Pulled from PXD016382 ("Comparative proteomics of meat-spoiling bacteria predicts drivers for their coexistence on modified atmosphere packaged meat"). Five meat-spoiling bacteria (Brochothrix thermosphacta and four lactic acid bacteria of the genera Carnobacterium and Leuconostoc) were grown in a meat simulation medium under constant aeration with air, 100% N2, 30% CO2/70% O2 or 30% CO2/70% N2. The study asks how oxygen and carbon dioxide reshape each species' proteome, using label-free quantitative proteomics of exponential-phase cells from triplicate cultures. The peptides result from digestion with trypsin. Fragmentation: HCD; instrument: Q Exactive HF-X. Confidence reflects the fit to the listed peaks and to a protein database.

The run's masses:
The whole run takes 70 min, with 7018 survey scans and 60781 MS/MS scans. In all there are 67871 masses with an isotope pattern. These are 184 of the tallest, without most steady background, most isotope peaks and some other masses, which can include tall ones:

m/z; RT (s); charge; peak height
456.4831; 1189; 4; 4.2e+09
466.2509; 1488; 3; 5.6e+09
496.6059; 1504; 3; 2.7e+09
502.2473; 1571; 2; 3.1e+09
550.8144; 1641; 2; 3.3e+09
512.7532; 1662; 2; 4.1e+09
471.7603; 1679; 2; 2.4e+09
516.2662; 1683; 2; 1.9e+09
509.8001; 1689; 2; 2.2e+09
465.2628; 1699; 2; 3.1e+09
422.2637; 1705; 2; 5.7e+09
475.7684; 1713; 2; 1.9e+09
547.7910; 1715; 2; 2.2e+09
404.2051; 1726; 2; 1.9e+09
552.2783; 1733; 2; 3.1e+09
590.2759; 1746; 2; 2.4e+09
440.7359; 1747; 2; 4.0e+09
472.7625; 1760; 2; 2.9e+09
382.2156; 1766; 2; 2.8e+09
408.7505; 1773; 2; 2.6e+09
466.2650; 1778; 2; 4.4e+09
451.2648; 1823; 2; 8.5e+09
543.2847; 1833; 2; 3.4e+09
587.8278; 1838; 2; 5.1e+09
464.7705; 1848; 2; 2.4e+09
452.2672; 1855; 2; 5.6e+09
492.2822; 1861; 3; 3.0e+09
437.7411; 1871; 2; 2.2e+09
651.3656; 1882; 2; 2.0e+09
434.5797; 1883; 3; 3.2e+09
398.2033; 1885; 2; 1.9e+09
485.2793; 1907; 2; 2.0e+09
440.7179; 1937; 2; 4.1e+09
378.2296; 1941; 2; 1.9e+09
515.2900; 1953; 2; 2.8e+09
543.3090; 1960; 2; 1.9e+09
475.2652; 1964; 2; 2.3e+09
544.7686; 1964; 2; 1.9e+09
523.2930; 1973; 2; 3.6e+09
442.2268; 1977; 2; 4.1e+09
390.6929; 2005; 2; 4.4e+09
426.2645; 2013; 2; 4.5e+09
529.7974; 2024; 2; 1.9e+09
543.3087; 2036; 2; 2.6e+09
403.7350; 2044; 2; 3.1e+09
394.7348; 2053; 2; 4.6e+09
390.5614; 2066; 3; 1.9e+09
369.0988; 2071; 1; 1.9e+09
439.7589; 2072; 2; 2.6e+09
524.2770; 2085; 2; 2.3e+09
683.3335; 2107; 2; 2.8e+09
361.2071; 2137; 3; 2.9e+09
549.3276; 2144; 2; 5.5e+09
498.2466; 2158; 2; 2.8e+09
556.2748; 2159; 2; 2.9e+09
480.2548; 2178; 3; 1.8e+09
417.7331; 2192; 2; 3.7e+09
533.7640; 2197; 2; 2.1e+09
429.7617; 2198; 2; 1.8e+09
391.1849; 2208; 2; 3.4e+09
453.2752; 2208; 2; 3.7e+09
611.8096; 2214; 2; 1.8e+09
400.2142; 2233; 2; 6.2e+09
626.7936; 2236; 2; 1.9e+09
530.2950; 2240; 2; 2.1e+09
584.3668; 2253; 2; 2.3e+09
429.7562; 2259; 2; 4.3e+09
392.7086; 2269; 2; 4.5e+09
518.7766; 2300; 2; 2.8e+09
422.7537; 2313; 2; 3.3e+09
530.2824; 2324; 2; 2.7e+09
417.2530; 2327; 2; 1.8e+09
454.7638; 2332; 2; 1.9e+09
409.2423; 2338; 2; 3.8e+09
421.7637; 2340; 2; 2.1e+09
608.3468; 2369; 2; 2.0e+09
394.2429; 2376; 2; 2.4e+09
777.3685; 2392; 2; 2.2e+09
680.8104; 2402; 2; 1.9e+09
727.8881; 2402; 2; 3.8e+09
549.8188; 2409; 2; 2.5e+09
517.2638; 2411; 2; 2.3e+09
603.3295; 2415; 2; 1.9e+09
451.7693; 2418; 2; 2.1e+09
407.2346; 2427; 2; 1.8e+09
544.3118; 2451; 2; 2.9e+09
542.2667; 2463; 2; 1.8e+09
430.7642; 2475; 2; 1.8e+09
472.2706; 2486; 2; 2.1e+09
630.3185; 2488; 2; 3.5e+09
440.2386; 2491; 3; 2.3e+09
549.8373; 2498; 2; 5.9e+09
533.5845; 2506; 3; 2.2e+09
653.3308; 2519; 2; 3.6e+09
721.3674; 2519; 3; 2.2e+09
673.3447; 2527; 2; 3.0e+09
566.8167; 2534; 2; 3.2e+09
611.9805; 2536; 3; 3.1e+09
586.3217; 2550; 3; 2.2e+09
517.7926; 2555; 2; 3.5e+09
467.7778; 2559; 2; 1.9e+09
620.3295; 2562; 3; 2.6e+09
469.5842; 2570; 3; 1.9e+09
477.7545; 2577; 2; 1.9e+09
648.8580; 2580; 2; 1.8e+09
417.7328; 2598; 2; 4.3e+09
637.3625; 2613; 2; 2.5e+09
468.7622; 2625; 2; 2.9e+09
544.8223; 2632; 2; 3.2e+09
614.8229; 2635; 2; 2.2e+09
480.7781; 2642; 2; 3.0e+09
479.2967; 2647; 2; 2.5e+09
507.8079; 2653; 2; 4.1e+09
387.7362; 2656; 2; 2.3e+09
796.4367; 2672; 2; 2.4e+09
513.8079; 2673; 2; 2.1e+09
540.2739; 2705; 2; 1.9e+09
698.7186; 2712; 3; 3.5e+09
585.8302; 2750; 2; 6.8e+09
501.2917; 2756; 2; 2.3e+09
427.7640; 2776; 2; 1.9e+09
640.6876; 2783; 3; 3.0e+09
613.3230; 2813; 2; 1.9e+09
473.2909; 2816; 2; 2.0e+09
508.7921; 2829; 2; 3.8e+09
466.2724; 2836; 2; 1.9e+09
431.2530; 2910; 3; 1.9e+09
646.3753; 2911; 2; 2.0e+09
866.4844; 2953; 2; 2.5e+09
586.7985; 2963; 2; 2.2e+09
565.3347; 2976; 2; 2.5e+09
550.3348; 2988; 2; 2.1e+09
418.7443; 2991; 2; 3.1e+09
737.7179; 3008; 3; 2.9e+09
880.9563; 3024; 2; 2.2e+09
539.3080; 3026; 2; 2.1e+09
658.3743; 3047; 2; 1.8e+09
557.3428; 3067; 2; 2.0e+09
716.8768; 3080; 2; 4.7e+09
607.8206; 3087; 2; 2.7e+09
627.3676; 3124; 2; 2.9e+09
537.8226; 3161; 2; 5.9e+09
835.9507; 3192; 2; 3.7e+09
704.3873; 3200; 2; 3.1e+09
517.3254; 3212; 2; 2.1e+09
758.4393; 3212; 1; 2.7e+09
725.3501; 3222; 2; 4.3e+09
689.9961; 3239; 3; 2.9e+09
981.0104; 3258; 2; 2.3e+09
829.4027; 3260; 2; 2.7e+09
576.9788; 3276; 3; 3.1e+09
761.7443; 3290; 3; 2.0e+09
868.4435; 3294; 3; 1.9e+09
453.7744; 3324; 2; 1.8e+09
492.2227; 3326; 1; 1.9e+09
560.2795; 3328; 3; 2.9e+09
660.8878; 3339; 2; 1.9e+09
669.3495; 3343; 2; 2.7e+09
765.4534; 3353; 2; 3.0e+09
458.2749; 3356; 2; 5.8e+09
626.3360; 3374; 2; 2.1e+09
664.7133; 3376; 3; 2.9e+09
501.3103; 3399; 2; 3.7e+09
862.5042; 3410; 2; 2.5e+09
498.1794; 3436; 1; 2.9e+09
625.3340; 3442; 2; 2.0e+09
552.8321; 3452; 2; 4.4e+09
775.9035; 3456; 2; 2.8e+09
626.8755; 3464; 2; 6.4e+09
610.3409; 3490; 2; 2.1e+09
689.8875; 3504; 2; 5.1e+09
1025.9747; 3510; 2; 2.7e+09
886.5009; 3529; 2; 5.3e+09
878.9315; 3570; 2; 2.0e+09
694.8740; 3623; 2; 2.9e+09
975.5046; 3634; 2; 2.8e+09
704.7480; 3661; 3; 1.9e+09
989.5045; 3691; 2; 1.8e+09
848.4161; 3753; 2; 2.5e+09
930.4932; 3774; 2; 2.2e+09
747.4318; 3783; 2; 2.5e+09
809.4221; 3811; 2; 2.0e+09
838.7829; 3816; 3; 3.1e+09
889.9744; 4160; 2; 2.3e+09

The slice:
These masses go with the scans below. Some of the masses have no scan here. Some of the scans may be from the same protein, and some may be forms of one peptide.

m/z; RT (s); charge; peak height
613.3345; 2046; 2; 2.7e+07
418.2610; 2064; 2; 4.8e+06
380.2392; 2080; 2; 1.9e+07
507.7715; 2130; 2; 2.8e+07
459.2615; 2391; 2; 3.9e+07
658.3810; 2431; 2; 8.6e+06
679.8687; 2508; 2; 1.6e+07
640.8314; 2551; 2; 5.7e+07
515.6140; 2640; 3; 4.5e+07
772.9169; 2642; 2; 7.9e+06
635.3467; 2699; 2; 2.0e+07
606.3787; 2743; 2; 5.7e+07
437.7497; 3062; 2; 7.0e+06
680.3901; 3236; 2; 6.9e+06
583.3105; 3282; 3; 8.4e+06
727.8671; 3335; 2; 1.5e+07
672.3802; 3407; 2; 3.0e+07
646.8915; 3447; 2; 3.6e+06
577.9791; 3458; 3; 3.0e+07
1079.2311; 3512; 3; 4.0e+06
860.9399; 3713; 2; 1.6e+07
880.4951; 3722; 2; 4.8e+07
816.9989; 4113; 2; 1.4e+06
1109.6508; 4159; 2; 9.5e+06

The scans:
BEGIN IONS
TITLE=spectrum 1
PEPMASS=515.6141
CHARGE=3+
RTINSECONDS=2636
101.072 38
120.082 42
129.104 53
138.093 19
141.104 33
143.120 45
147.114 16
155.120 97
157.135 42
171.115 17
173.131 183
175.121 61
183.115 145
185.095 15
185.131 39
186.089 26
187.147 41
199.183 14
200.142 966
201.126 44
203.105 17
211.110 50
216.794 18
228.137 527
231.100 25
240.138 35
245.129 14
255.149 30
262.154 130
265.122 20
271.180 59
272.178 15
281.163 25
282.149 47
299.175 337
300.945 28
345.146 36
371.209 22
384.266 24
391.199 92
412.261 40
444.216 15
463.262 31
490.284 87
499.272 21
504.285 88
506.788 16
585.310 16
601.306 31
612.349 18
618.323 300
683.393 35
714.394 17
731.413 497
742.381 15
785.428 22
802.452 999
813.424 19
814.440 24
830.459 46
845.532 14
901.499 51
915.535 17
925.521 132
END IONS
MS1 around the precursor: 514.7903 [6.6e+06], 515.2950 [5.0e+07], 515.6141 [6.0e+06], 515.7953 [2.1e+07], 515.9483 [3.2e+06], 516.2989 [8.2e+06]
Possible peptides:
  TVTENVAFALQHSK (confidence 90%)
From: Methionine ABC transporter ATP-binding protein (KII88_09370, A0AB35G1T5)
Peaks accounted for:
- a2, 173.13
- b2-18, 183.12
- y1-18, 129.10
- y8, 901.50
- y7, 830.46
- b2, 201.13
- immonium F, 120.08
- immonium Q, 101.07
- y6, 683.39
- y3, 371.21
- y4, 499.27
- y7-17, 813.42
- y5, 612.35
- y1, 147.11
Probably mixed in: NLALNIESR, charge 2, m/z 515.30; its peaks: y1 175.12, b2 228.14, y2 262.15, b3 299.18, y3 391.20, b4 412.26, y4 504.29, y5 618.32, y6 731.41, y7 802.45, y8 915.54

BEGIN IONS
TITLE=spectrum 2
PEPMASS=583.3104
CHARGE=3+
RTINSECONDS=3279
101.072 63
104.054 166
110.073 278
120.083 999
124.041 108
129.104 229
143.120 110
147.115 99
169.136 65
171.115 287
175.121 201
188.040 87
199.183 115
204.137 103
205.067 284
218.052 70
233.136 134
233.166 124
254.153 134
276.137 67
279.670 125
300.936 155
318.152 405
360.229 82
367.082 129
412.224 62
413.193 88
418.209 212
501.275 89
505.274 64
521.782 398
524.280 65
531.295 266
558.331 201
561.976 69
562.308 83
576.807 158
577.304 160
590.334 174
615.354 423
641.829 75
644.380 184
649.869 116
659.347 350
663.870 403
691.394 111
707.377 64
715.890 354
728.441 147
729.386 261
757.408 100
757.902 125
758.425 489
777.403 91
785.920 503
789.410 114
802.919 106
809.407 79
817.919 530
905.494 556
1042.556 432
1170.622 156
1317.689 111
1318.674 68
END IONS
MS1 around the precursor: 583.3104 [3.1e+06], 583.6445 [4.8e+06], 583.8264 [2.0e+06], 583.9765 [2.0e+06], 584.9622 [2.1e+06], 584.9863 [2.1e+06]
Possible peptides:
  IGM[Oxidation]IFQHFNLLNER (confidence 99%)
From: Methionine ABC transporter ATP-binding protein (KII88_09370, A0AB35G1T5)
Peaks accounted for:
- immonium F, 120.08
- y7, 905.49
- y13(2+), 817.92
- y13-64(2+), 785.92
- y6, 758.43
- y8, 1042.56
- b3, 318.15
- y8(2+), 521.78
- y11(2+), 715.89
- y10(2+), 659.35
- b2, 171.12
- internal GM[Oxidation], 205.07
- immonium H, 110.07
- y4, 531.30
- y3, 418.21
- y1, 175.12
- y5, 644.38
- immonium M, 104.05
- parent-18(3+), 577.30
- y9-18(2+), 576.81
- y9, 1170.62
- b3-64, 254.15
- y12(2+), 789.41
- y10, 1317.69
- a2, 143.12
- y12-64(2+), 757.41
- parent-64(3+)+i, 562.31
- y13-17(2+), 809.41
- parent-64(3+), 561.98
- internal FQ, 276.14
- y11-17(2+), 707.38
- immonium Q, 101.07

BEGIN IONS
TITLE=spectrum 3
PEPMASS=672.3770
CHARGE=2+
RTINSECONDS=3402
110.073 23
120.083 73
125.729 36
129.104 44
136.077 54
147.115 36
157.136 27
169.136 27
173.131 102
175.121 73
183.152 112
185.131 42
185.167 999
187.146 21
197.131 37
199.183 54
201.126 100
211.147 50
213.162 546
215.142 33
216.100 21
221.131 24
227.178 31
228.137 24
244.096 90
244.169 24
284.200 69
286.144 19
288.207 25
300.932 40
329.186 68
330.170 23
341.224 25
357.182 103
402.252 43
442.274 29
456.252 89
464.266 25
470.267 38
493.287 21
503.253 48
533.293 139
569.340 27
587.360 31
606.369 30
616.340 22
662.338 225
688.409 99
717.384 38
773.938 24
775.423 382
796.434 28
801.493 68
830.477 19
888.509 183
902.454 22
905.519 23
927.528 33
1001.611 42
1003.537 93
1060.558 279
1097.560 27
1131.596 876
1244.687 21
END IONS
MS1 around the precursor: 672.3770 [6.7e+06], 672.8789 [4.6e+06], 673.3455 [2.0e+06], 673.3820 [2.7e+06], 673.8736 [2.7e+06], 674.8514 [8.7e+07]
Possible peptides:
  VIAGDILEMNLR (confidence 99%)
From: Ribosomal RNA small subunit methyltransferase A (rsmA, A0AB35G2R0)
Peaks accounted for:
- a2, 185.17
- y10, 1131.60
- b2, 213.16
- y6, 775.42
- y9, 1060.56
- y5, 662.34
- y7, 888.51
- y4, 533.29
- internal IAGD, 357.18
- y8, 1003.54
- internal AGD, 244.10
- b5, 456.25
- y1, 175.12
- b3, 284.20
- internal IL-28, 199.18
- y3, 402.25
- internal IA, 185.13
- internal IL, 227.18
- b6, 569.34
- internal IA-28, 157.14
- b4, 341.22
- y2, 288.21
- internal NL, 228.14
- y11, 1244.69
- internal GDI, 286.14

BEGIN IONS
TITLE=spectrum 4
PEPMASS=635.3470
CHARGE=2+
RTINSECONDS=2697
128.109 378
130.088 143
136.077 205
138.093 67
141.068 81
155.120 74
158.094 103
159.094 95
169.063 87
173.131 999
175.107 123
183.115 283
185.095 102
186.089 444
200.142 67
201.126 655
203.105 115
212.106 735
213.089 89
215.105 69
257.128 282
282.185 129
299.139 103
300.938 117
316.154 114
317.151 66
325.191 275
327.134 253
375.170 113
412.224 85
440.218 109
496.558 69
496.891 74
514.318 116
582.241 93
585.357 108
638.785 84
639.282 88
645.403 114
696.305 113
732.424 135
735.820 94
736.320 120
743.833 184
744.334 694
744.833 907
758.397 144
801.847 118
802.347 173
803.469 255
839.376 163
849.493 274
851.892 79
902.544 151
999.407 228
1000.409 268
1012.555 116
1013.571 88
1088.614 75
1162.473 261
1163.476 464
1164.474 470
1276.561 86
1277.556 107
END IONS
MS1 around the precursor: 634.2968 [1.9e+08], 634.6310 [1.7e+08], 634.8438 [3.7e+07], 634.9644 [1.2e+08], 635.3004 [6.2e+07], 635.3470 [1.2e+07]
Possible peptides: none found

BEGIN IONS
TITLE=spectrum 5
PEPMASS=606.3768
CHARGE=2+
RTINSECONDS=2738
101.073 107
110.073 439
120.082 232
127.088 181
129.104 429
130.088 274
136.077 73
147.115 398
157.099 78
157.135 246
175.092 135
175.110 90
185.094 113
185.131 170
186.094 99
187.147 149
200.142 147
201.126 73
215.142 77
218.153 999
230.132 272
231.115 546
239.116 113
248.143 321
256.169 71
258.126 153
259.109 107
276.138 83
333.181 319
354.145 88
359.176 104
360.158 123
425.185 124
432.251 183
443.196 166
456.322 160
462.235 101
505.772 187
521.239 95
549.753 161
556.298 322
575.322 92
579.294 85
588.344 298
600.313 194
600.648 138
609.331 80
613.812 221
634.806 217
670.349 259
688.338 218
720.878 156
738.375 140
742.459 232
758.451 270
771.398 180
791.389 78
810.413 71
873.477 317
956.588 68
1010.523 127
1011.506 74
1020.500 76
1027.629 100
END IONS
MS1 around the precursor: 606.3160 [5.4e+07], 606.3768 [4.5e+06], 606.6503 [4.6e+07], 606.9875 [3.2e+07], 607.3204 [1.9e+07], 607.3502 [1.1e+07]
Possible peptides:
  AIATISAQPLVK (confidence 90%)
From: a variant or close relative of Methionine ABC transporter ATP-binding protein (KII88_09370, A0AB35G1T5)
Peaks accounted for:
- y1-18, 129.10
- y1, 147.12
- y1-17, 130.09
- a2, 157.14
- y7, 742.46
- b2, 185.13
- y4, 456.32
- immonium Q, 101.07
- y10, 1027.63
- b3, 256.17
- y9, 956.59
Probably mixed in: QFTTLDTHDGIGVVDAK, charge 3, m/z 606.32; its peaks: y2 218.15, b2 276.14, y3 333.18, y4 432.25, y6 588.34, y8 758.45, y9 873.48

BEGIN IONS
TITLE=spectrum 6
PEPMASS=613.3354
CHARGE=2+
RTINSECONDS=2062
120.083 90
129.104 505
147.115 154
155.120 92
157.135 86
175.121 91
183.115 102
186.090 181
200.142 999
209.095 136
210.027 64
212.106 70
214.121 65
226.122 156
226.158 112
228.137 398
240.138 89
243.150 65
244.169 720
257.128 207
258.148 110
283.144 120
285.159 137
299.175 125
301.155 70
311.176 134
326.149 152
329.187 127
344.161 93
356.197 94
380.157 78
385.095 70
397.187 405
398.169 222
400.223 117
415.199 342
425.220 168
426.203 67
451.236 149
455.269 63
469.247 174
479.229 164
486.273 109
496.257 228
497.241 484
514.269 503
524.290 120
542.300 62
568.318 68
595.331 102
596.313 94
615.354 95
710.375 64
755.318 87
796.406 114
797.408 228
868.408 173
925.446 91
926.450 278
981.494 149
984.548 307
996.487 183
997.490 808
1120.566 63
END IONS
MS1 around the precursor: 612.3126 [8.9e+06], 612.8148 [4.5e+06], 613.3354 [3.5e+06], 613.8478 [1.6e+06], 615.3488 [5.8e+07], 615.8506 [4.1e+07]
Possible peptides: no confident match

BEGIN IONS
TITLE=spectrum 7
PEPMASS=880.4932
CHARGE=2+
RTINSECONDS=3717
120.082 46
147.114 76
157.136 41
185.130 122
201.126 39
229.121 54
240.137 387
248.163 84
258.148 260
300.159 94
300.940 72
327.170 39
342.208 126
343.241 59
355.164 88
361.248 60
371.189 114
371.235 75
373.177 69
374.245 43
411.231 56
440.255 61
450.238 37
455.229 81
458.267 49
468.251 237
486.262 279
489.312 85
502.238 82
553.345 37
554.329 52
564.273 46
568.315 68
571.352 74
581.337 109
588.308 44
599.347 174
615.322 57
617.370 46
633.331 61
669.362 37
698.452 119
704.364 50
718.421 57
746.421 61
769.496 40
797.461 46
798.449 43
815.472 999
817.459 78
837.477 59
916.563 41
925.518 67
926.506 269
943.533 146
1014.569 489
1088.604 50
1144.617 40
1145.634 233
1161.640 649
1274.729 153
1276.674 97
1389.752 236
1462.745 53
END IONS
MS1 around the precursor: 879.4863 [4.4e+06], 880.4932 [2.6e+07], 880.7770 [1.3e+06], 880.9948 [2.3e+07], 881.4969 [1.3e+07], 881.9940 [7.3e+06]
Possible peptides:
  GSLLDIFAQPTQQLTK (confidence 99%)
From: Methionine ABC transporter ATP-binding protein (KII88_09370, A0AB35G1T5)
Peaks accounted for:
- y7, 815.47
- y10, 1161.64
- y9, 1014.57
- b3-18, 240.14
- b5, 486.26
- y8-17, 926.51
- b3, 258.15
- b5-18, 468.25
- y12, 1389.75
- b6, 599.35
- y11, 1274.73
- y8, 943.53
- internal LLD, 342.21
- b6-18, 581.34
- y4, 489.31
- y2, 248.16
- internal QPTQ, 455.23
- b8, 817.46
- y1, 147.11
- b4, 371.24
- a6, 571.35
- internal PTQQL, 568.32
- y8-18, 925.52
- b7, 746.42
- y3, 361.25
- y3-18, 343.24
- y6, 718.42
- internal LD, 229.12
- a5, 458.27
- y5, 617.37
- y7-18, 797.46
- immonium F, 120.08
- y7-17, 798.45
- y10-17, 1144.62
- internal SL, 201.13
- internal QPT, 327.17
- internal PTQQLT, 669.36
Probably mixed in: IAIDAMGGDFAPLEIVK, charge 2, m/z 880.48; its peaks: b2 185.13, b6 615.32, y6 698.45, y7 769.50, y8 916.56, y11 1145.63, y12 1276.67, y14 1462.75

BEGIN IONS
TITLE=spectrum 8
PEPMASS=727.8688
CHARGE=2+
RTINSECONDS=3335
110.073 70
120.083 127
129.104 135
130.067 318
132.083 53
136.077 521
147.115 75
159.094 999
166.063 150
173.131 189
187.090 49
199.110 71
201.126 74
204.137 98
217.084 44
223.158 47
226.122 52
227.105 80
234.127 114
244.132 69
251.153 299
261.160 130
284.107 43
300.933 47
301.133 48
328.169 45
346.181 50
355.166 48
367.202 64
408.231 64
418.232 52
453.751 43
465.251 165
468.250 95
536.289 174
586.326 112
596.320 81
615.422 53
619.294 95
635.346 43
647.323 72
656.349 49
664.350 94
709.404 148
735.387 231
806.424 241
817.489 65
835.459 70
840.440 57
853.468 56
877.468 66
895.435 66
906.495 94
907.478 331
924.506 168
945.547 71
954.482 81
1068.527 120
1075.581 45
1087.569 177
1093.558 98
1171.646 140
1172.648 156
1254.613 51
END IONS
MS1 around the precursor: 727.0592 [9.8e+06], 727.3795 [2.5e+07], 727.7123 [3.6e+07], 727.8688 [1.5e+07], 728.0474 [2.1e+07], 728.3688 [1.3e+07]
Possible peptides:
  SLWNNMLQTYGK (confidence 99%)
From: Ribosomal RNA small subunit methyltransferase A (rsmA, A0AB35G2R0)
Peaks accounted for:
- immonium W, 159.09
- immonium Y, 136.08
- a2, 173.13
- y6, 709.40
- y1-18, 129.10
- y9, 1068.53
- y2, 204.14
- y10-17(2+), 619.29
- y4, 468.25
- y8, 954.48
- y1, 147.12
- b2, 201.13
- y3, 367.20
- y7, 840.44
- y10, 1254.61
Probably mixed in: IHPTFLGSAYWTAAQAGFNK, charge 3, m/z 727.38; its peaks: b2 251.15, y2 261.16, y3 408.23, y4 465.25, y5 536.29, y6 664.35, y7 735.39, y8 806.42, b8 853.47, y9 907.48, b9 924.51, b10 1087.57, y10 1093.56

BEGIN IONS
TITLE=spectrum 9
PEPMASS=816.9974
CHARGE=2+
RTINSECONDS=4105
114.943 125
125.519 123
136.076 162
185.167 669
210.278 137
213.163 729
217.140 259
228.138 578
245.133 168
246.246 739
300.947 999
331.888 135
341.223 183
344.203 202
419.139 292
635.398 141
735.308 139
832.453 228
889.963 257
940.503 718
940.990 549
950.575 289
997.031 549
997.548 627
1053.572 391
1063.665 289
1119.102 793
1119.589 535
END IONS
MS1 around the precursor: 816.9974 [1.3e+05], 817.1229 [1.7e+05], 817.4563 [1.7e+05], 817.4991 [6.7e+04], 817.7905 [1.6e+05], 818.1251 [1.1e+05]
Possible peptides:
  LNLTQLTTLYLALR (confidence 90%)
From: Ribosomal RNA small subunit methyltransferase A (rsmA, A0AB35G2R0)
Peaks accounted for:
- b2, 228.14
- y8, 950.58
- y9, 1063.67
- b3, 341.22
- immonium Y, 136.08
- y5, 635.40

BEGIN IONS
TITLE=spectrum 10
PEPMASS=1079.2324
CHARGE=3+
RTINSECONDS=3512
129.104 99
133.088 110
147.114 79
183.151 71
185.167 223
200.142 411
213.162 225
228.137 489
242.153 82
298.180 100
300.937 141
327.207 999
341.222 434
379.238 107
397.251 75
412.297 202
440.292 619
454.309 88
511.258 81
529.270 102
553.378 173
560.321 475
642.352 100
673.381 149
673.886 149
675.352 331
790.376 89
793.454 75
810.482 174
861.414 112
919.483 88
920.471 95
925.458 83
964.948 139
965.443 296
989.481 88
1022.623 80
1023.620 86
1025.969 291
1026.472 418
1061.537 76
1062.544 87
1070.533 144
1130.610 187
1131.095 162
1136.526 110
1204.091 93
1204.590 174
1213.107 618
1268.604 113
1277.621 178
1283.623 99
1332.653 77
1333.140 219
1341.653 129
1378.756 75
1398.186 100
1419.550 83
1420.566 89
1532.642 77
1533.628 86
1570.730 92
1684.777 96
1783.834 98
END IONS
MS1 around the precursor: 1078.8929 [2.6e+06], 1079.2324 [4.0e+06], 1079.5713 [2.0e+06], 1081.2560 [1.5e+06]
Possible peptides:
  VINLLQEPTSGSVIVNGETFFQADN[Deamidated]GNNKK picked at isotope +1 (confidence 90%)
From: Methionine ABC transporter ATP-binding protein (KII88_09370, A0AB35G1T5)
Peaks accounted for:
- b3, 327.21
- b4, 440.29
- y23(2+), 1213.11
- internal IN, 228.14
- y5, 560.32
- internal INL, 341.22
- internal IN-28, 200.14
- y6, 675.35
- b2, 213.16
- a2, 185.17
- y25-17(2+), 1333.14
- a4, 412.30
- y24(2+), 1277.62
- b7, 810.48
- y23-17(2+), 1204.59
- b5, 553.38
- y20(2+), 1070.53
- y25(2+), 1341.65
- y8, 861.41
- internal PTSGSV, 529.27
- y26(2+), 1398.19
- y1-18, 129.10
- y11, 1283.62
- y16, 1783.83
- y15, 1684.78
- y23-18(2+), 1204.09
- y14, 1570.73
- y7, 790.38
- internal INLL, 454.31
- y9, 989.48
- internal LQ, 242.15
- y1, 147.11
- y25-18(2+), 1332.65
- b7-17, 793.45

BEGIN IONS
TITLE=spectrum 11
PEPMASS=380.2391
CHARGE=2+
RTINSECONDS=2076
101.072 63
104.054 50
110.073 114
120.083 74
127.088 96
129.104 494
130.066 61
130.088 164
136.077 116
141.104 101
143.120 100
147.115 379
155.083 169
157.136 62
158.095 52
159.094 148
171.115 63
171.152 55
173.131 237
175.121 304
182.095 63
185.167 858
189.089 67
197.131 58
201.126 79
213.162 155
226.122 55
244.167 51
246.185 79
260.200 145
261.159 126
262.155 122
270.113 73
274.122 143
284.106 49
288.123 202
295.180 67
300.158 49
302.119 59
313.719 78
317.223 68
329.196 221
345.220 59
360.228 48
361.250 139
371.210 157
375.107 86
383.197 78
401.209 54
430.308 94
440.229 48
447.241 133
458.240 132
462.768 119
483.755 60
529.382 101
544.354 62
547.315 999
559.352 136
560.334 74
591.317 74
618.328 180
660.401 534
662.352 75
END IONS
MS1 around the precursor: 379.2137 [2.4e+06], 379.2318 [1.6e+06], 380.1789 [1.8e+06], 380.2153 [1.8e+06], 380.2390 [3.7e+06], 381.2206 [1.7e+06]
Possible peptides:
  VLGETLK (confidence 60%)
  VLADTLK (confidence 15%)
From: Ribosomal RNA small subunit methyltransferase A (rsmA, A0AB35G2R0), if the peptide is right
Peaks accounted for (best match):
- y5, 547.32
- a2, 185.17
- y6, 660.40
- y1-18, 129.10
- y1, 147.12
- internal GET, 288.12
- y1-17, 130.09
- b2, 213.16
- y2, 260.20
- y3, 361.25
- internal GET-18, 270.11
- internal LGET, 401.21
- internal LGE, 300.16

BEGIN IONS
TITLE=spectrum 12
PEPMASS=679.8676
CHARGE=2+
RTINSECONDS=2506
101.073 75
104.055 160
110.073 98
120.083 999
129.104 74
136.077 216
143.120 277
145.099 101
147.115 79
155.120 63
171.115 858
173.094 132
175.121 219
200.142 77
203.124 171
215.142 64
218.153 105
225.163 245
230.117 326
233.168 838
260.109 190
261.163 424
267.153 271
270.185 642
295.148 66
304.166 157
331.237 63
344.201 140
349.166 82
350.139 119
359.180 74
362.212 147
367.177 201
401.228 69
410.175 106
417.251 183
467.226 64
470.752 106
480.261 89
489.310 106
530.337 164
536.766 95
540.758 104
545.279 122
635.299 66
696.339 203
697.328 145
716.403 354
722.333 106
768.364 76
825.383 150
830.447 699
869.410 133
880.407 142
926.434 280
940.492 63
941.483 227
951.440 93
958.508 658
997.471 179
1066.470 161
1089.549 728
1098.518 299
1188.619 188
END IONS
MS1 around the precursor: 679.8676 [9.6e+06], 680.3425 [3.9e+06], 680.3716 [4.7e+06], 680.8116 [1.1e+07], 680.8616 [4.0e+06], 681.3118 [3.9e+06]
Possible peptides:
  VAVMQNGEIIER (confidence 99%)
From: Methionine ABC transporter ATP-binding protein (KII88_09370, A0AB35G1T5)
Peaks accounted for:
- b2, 171.12
- y9, 1089.55
- y7, 830.45
- y8, 958.51
- b3, 270.19
- y6, 716.40
- a2, 143.12
- y8-17, 941.48
- y1, 175.12
- internal MQ, 260.11
- y10, 1188.62
- y3, 417.25
- y4, 530.34
- immonium M, 104.06
- y2, 304.17
- y9(2+), 545.28
- y8-18(2+), 470.75
- y9-17(2+), 536.77
- immonium Q, 101.07
- internal VMQ, 359.18
- b4, 401.23
- y8-18, 940.49
Probably mixed in: FFDAGTSGGMSGAR, charge 2, m/z 680.80; its peaks: b2 295.15, b3 410.18, y7 635.30, y8 722.33, y10 880.41, y11 951.44, y12 1066.47

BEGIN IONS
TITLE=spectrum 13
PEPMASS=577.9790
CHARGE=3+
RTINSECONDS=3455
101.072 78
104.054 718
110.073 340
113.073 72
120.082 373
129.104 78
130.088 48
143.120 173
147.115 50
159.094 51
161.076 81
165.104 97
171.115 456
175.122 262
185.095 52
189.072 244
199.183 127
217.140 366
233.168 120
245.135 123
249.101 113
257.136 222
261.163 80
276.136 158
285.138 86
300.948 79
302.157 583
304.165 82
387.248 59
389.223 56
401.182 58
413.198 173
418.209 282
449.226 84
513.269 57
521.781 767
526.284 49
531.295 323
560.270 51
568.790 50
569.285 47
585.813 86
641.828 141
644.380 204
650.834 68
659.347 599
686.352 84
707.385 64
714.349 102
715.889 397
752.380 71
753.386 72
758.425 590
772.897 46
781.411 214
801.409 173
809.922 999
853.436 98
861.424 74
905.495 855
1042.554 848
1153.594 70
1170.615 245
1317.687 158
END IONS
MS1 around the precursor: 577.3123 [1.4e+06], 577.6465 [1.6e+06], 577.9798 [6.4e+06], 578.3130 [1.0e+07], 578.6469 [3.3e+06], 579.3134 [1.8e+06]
Compared with scan 2, the neutral mass is about 15.99 Da lighter. Shared peaks include that scan's y6, y7, y8, y8(2+), y9, y10, y10(2+) and y11(2+). Moved by the same mass, divided by the ion's charge: that scan's b3 to 302.16, y12(2+) to 781.41, y13(2+) to 809.92.
Possible peptides:
  IGMIFQHFNLLNER (confidence 99%)
From: Methionine ABC transporter ATP-binding protein (KII88_09370, A0AB35G1T5)
Peaks accounted for:
- y13(2+), 809.92
- y7, 905.50
- y8, 1042.55
- y8(2+), 521.78
- immonium M, 104.05
- y10(2+), 659.35
- y6, 758.43
- b3, 302.16
- b2, 171.12
- y11(2+), 715.89
- immonium F, 120.08
- internal MI-28, 217.14
- immonium H, 110.07
- y4, 531.30
- y3, 418.21
- y1, 175.12
- y9, 1170.62
- internal GM, 189.07
- y12(2+), 781.41
- y5, 644.38
- y13-17(2+), 801.41
- a2, 143.12
- internal FQH, 413.20
- internal FQ, 276.14
- y10, 1317.69
- internal MI, 245.14
- internal IF-28, 233.17
- y9(2+), 585.81
- internal HF, 285.14
- internal GMIF, 449.23
- y2, 304.17
- internal GM-28, 161.08
- internal IF, 261.16
- immonium Q, 101.07
- y9-17, 1153.59
- y10-17(2+), 650.83
- y3-17, 401.18
- y8-17(2+), 513.27
- internal IFQ, 389.22
- internal FQHF, 560.27
- internal IFQH, 526.28
- y12-17(2+), 772.90

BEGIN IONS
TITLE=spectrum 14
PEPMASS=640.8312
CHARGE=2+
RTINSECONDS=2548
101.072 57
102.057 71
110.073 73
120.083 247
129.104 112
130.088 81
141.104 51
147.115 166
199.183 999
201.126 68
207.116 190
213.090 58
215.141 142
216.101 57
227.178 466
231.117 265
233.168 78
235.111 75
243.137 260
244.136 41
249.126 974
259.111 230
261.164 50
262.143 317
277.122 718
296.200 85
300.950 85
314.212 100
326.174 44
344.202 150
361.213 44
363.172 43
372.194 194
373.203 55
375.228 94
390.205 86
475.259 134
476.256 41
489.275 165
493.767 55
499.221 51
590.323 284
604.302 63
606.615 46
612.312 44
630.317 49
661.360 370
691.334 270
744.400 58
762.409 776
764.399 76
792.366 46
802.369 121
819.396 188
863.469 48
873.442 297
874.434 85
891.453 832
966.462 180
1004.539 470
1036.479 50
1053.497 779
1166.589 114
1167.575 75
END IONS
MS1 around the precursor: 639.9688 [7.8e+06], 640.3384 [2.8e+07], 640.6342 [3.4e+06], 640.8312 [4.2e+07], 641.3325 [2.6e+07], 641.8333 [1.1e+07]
Possible peptides:
  EFIETATNIDK (confidence 99%)
From: Methionine ABC transporter ATP-binding protein (KII88_09370, A0AB35G1T5)
Peaks accounted for:
- a2, 249.13
- y8, 891.45
- y7, 762.41
- b2, 277.12
- y9, 1004.54
- y6, 661.36
- y2, 262.14
- y8-18, 873.44
- y5, 590.32
- b6, 691.33
- internal IE, 243.14
- immonium F, 120.08
- b2-18, 259.11
- b3-18, 372.19
- y1, 147.12
- y4, 489.28
- internal IE-28, 215.14
- y1-18, 129.10
- y3, 375.23
- b3, 390.21
- y8-17, 874.43
- y1-17, 130.09
- internal FI-28, 233.17
- a1, 102.06
- y7-18, 744.40
- internal TN, 216.10
- y9-18(2+), 493.77
- internal FI, 261.16
- y2-18, 244.14
Probably mixed in: ILSFQSENVDK, charge 2, m/z 640.34; its peaks: b2 227.18, b3 314.21, y3 361.21, y4 475.26, y5 604.30, y7 819.40, y8 966.46, y9 1053.50, y10 1166.59

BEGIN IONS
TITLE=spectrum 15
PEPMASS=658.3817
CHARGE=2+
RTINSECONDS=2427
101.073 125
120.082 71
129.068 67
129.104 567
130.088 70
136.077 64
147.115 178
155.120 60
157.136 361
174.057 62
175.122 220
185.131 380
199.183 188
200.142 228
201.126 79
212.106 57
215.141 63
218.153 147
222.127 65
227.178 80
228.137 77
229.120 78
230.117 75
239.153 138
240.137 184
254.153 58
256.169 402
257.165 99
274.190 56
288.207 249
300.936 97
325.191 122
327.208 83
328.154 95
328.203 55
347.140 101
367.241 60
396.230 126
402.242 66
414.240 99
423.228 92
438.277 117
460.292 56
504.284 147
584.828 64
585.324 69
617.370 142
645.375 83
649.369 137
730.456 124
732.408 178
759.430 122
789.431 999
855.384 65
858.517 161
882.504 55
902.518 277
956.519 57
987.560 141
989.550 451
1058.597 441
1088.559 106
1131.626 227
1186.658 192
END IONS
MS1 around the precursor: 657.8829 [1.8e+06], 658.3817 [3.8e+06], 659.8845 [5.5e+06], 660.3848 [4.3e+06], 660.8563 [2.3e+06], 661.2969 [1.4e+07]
Possible peptides:
  AIAASIGSNASVVR (confidence 99%)
From: Rrf2 family transcriptional regulator (KII88_00280, A0AB35FVV4)
Peaks accounted for:
- y8, 789.43
- y10, 989.55
- b3, 256.17
- b2, 185.13
- a2, 157.14
- y9, 902.52
- y12, 1131.63
- y1, 175.12
- y7, 732.41
- parent-18(2+), 649.37
- b5-18, 396.23
- b5, 414.24
- y2-17, 257.17
- y6, 645.38
- b4, 327.21
- internal SI, 201.13
- internal AAS, 230.12
- internal AAS-18, 212.11
- y2, 274.19
- y4, 460.29

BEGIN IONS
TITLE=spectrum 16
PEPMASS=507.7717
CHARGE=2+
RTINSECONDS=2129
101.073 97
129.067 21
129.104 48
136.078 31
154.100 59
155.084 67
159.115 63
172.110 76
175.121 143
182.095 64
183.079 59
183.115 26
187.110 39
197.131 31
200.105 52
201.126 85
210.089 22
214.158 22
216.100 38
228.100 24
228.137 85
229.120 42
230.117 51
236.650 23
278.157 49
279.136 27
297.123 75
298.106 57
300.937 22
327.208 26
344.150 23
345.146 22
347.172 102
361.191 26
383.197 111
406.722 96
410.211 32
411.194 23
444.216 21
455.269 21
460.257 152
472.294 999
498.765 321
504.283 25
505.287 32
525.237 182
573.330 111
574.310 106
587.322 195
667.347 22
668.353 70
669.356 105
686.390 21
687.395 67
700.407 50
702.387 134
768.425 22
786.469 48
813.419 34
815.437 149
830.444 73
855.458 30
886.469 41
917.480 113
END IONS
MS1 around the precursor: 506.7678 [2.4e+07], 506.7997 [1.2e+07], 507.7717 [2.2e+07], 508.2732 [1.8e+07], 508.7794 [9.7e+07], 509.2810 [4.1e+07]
Possible peptides:
  QADIDPSIR (confidence 99%)
From: Ribosomal RNA small subunit methyltransferase A (rsmA, A0AB35G2R0)
Peaks accounted for:
- y4, 472.29
- parent-18(2+), 498.77
- y5, 587.32
- b5-18, 525.24
- y7, 815.44
- y1, 175.12
- a1, 101.07
- y4-17(2+), 228.14
- internal SI, 201.13
- a2, 172.11
- b3-18, 297.12
- b2-18, 182.10
- b2-17, 183.08
- b3-17, 298.11
- b2, 200.11
- y6, 700.41
- internal DI, 229.12
- y8, 886.47
- b4-18, 410.21
- internal SI-18, 183.12
- y4(2+), 236.65
- internal DID, 344.15
- b4-17, 411.19
- y4-17, 455.27

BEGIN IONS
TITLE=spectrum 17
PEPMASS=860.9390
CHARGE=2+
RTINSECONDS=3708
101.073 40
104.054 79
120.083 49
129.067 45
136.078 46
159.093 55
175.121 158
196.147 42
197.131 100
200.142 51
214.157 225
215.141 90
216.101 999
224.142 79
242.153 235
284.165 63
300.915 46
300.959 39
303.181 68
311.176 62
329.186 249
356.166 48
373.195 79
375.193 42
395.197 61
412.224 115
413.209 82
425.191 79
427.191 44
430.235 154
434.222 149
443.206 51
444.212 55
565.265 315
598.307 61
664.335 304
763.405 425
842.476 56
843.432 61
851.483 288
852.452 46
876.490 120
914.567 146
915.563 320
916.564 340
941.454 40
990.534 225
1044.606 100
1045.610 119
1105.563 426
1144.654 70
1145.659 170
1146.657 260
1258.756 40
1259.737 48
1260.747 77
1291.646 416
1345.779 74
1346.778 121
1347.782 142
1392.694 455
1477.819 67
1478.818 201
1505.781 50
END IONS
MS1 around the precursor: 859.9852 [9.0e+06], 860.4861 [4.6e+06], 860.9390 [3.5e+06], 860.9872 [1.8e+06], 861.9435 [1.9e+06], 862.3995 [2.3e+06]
Possible peptides:
  TNITWDNIVVMMQR (confidence 99%)
From: Ribosomal RNA small subunit methyltransferase A (rsmA, A0AB35G2R0)
Peaks accounted for:
- b2, 216.10
- y11, 1392.69
- y9, 1105.56
- y6, 763.41
- y10, 1291.65
- y4, 565.27
- y5, 664.34
- b3, 329.19
- y8, 990.53
- y1, 175.12
- b4, 430.24
- y3, 434.22
- y7, 876.49
- b4-18, 412.22
- internal IT-18, 197.13
- internal IT, 215.14
- b4-17, 413.21
- immonium M, 104.05
- y2, 303.18
- b3-18, 311.18
- b5-18, 598.31
- immonium W, 159.09
- y12, 1505.78
- immonium Q, 101.07
- b8-17, 941.45

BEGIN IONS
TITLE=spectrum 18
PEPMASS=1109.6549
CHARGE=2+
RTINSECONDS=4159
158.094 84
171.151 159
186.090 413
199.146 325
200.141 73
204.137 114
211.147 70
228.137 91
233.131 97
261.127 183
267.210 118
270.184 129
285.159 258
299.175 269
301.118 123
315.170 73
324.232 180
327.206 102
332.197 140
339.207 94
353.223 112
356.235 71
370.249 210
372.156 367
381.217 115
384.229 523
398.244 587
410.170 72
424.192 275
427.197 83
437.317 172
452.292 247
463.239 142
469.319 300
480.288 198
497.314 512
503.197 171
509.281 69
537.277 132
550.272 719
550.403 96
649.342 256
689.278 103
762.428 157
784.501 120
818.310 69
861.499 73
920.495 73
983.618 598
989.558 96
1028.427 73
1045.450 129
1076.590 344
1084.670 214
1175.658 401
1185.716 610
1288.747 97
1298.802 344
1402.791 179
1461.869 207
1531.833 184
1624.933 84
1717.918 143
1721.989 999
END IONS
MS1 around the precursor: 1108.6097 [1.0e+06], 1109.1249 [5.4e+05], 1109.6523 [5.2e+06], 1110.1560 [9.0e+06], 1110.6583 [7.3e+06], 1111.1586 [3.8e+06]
Possible peptides:
  VVANLPYYITTPILMQLLR (confidence 99%)
From: Ribosomal RNA small subunit methyltransferase A (rsmA, A0AB35G2R0)
Peaks accounted for:
- y14, 1721.99
- y10, 1185.72
- y8, 983.62
- internal VANL, 398.24
- b4, 384.23
- b5, 497.31
- y11, 1298.80
- b2, 199.15
- a5, 469.32
- internal PYY, 424.19
- internal ANL, 299.18
- internal VAN, 285.16
- y9, 1084.67
- y12, 1461.87
- b5-17, 480.29
- internal PIL, 324.23
- a2, 171.15
- internal LPYY, 537.28
- b3, 270.18
- y13, 1624.93
- y1-17, 158.09
- y14(2+), 861.50
- b8, 920.50
- a4, 356.24

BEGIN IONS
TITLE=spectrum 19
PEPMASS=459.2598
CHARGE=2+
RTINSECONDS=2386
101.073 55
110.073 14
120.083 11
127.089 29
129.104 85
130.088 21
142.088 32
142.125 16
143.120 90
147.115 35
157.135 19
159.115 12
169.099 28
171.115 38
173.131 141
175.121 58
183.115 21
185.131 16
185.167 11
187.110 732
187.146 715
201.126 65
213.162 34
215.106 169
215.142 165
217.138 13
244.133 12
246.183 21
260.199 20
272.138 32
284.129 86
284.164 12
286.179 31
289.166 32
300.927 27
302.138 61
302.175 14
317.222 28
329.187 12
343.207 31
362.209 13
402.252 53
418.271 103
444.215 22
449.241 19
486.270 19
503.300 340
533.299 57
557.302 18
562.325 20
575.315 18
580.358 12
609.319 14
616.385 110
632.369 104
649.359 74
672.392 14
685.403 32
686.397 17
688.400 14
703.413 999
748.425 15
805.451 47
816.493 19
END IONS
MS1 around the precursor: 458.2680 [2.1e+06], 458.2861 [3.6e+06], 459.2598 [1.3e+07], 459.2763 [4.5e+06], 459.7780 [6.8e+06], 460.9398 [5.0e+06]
Possible peptides:
  DVSITINR (confidence 45%)
  DVSLTINR (confidence 45%)
From: Methionine ABC transporter ATP-binding protein (KII88_09370, A0AB35G1T5)
Peaks accounted for (best match):
- y6, 703.41
- a2, 187.11
- y4, 503.30
- b2, 215.11
- internal SI-28, 173.13
- y5, 616.39
- b3-18, 284.13
- internal SI, 201.13
- b3, 302.14
- y1, 175.12
- y3, 402.25
- y2-17, 272.14
- y6-18, 685.40
- y2, 289.17
- y6-18(2+), 343.21
- internal SI-18, 183.12
- y4-17, 486.27
- y6-17, 686.40
- internal SIT, 302.18
- internal SIT-18, 284.16
- internal TIN, 329.19
Probably mixed in: TLAVDTGLK, charge 2, m/z 459.28; its peaks: y1 147.12, b2 215.14, y2 260.20, b3 286.18, y3 317.22, y4 418.27, y5 533.30, y6 632.37, y8 816.49

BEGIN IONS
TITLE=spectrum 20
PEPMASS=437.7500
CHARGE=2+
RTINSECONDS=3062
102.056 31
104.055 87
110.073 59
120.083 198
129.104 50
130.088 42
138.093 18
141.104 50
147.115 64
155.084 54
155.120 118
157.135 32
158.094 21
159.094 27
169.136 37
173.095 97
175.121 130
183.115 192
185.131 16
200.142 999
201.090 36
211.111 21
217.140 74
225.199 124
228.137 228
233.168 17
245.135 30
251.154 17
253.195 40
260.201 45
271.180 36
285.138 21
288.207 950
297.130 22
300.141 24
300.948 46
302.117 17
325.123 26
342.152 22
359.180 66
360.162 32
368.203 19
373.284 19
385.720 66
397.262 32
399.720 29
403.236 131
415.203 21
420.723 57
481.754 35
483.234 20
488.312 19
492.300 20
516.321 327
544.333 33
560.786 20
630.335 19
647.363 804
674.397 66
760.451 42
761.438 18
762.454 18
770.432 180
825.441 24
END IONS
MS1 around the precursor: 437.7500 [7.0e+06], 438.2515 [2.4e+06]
Possible peptides:
  NLMLDLR (confidence 95%)
From: Rrf2 family transcriptional regulator (KII88_00280, A0AB35FVV4)
Peaks accounted for:
- a2, 200.14
- y2, 288.21
- y5, 647.36
- y4, 516.32
- b2, 228.14
- y3, 403.24
- y1, 175.12
- immonium M, 104.06
- internal LM-28, 217.14
- b3, 359.18
- y6, 760.45
- y2-17, 271.18
- internal MLD, 360.16
- internal LM, 245.14
- b3-17, 342.15
- b2-17, 211.11
- y1-17, 158.09
- y5-17, 630.34

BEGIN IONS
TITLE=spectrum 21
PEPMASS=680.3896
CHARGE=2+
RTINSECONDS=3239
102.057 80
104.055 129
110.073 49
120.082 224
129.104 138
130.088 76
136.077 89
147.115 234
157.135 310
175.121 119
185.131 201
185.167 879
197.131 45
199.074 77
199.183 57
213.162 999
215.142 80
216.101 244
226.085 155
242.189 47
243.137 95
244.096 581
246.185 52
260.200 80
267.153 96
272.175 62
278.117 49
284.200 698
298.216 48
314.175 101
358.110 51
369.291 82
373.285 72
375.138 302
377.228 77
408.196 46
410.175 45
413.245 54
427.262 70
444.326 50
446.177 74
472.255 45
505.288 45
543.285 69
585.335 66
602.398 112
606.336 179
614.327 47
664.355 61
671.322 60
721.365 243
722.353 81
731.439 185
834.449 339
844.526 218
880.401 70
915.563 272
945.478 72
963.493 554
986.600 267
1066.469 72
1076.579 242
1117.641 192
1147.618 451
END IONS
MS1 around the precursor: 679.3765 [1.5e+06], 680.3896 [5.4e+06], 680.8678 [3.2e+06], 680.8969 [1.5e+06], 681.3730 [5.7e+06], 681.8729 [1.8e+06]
Possible peptides:
  VLAIEIDTQMVK (confidence 99%)
From: Ribosomal RNA small subunit methyltransferase A (rsmA, A0AB35G2R0)
Peaks accounted for:
- b2, 213.16
- a2, 185.17
- b3, 284.20
- y8, 963.49
- y10, 1147.62
- y7, 834.45
- internal LA-28, 157.14
- y6, 721.37
- y9, 1076.58
- y1, 147.12
- internal LA, 185.13
- y5, 606.34
- y1-18, 129.10
- immonium M, 104.06
- internal AIE, 314.18
- internal IE, 243.14
- internal IE-28, 215.14
- immonium E, 102.06
- y3, 377.23
- y1-17, 130.09
- y8-18, 945.48
- internal LAIE, 427.26
- y2, 246.19
- internal LAI, 298.22
- y4, 505.29

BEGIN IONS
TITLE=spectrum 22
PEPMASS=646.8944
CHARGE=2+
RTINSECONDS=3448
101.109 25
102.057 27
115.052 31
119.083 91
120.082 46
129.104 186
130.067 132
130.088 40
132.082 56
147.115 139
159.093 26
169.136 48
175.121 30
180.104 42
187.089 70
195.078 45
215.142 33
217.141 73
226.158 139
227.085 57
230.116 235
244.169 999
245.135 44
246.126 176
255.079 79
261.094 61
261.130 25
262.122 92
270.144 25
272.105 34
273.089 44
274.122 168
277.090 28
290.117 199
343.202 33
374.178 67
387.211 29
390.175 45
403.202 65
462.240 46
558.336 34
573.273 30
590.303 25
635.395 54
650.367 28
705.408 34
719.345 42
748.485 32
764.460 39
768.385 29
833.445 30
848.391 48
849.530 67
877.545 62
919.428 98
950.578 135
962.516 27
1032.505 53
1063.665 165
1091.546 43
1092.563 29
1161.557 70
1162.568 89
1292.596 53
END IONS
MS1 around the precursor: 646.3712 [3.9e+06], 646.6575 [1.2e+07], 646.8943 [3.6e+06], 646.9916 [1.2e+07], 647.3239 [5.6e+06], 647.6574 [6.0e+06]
Compared with scan 9, the neutral mass is about 340.21 Da lighter. Recurring here: scan 9's y5, y8 and y9.
Possible peptides:
  TQLTTLYLALR (confidence 85%)
From: Ribosomal RNA small subunit methyltransferase A (rsmA, A0AB35G2R0)
Peaks accounted for:
- b2, 230.12
- y9, 1063.67
- y8, 950.58
- y7, 849.53
- y5, 635.40
- b3, 343.20
- y6, 748.49
- y1, 175.12

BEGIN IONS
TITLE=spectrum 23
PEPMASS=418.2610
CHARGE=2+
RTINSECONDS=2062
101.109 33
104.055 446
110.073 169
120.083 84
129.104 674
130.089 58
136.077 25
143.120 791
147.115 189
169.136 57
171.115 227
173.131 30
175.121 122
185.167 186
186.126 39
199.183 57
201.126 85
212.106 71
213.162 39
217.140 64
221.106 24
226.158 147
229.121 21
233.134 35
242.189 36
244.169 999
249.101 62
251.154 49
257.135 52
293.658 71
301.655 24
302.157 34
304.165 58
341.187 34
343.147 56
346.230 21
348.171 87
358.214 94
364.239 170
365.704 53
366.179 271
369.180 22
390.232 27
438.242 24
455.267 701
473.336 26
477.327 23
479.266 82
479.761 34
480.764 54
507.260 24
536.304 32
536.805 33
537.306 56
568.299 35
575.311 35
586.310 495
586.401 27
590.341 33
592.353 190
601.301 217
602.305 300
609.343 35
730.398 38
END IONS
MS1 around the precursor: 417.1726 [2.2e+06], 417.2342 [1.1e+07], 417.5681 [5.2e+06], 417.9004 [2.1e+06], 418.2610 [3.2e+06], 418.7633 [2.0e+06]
Possible peptides:
  LLHIDPK (confidence 98%)
From: Rrf2 family transcriptional regulator (KII88_00280, A0AB35FVV4)
Peaks accounted for:
- y2, 244.17
- y1-18, 129.10
- internal HID, 366.18
- b5, 592.35
- y1, 147.12
- b3, 364.24
- immonium H, 110.07
- y2-18, 226.16
- internal LHID, 479.27
- y1-17, 130.09
- a2, 199.18
- y5, 609.34
- y3-18, 341.19
- immonium K, 101.11
- b4, 477.33
- b3-18, 346.23

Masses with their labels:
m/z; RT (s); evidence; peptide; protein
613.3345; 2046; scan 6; unknown; -
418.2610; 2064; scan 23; LLHIDPK; Rrf2 family transcriptional regulator (A0AB35FVV4)
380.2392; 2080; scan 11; VLGETLK (uncertain); rsmA, if the peptide is right
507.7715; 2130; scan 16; QADIDPSIR; rsmA
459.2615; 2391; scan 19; DVSITINR (I or L uncertain); Methionine ABC transporter ATP-binding protein (A0AB35G1T5)
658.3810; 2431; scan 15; AIAASIGSNASVVR; Rrf2 family transcriptional regulator (A0AB35FVV4)
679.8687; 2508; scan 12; VAVMQNGEIIER; Methionine ABC transporter ATP-binding protein (A0AB35G1T5)
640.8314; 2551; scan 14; EFIETATNIDK; Methionine ABC transporter ATP-binding protein (A0AB35G1T5)
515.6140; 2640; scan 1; TVTENVAFALQHSK; Methionine ABC transporter ATP-binding protein (A0AB35G1T5)
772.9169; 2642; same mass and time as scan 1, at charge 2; TVTENVAFALQHSK; Methionine ABC transporter ATP-binding protein (A0AB35G1T5)
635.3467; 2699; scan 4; unknown; -
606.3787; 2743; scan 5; AIATISAQPLVK; a variant or close relative of Methionine ABC transporter ATP-binding protein (A0AB35G1T5)
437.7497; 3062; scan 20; NLMLDLR; Rrf2 family transcriptional regulator (A0AB35FVV4)
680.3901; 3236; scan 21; VLAIEIDTQMVK; rsmA
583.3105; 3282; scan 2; IGM[Oxidation]IFQHFNLLNER; Methionine ABC transporter ATP-binding protein (A0AB35G1T5)
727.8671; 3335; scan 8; SLWNNMLQTYGK; rsmA
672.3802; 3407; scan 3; VIAGDILEMNLR; rsmA
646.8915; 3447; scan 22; TQLTTLYLALR; rsmA
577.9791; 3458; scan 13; IGMIFQHFNLLNER; Methionine ABC transporter ATP-binding protein (A0AB35G1T5)
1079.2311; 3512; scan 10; VINLLQEPTSGSVIVNGETFFQADN[Deamidated]GNNKK picked at isotope +1; Methionine ABC transporter ATP-binding protein (A0AB35G1T5)
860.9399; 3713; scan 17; TNITWDNIVVMMQR; rsmA
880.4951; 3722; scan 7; GSLLDIFAQPTQQLTK; Methionine ABC transporter ATP-binding protein (A0AB35G1T5)
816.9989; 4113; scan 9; LNLTQLTTLYLALR; rsmA
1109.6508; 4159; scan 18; VVANLPYYITTPILMQLLR; rsmA

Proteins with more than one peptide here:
- Scans 1, 2, 5, 7, 10, 12, 13, 14 and 19: 8 peptides of Methionine ABC transporter ATP-binding protein (KII88_09370, A0AB35G1T5) or of its close relatives.
- Scans 3, 8, 9, 16, 17, 18, 21 and 22: 8 peptides of Ribosomal RNA small subunit methyltransferase A (rsmA, A0AB35G2R0). These scans cover residues 75-86, 100-111, 126-158, 239-250, 264-272 and 276-289 of its 295 residues. Scan 11 may belong here too.
- Scans 15, 20 and 23: 3 peptides of Rrf2 family transcriptional regulator (KII88_00280, A0AB35FVV4). These scans cover residues 29-49 and 87-93 of its 137 residues.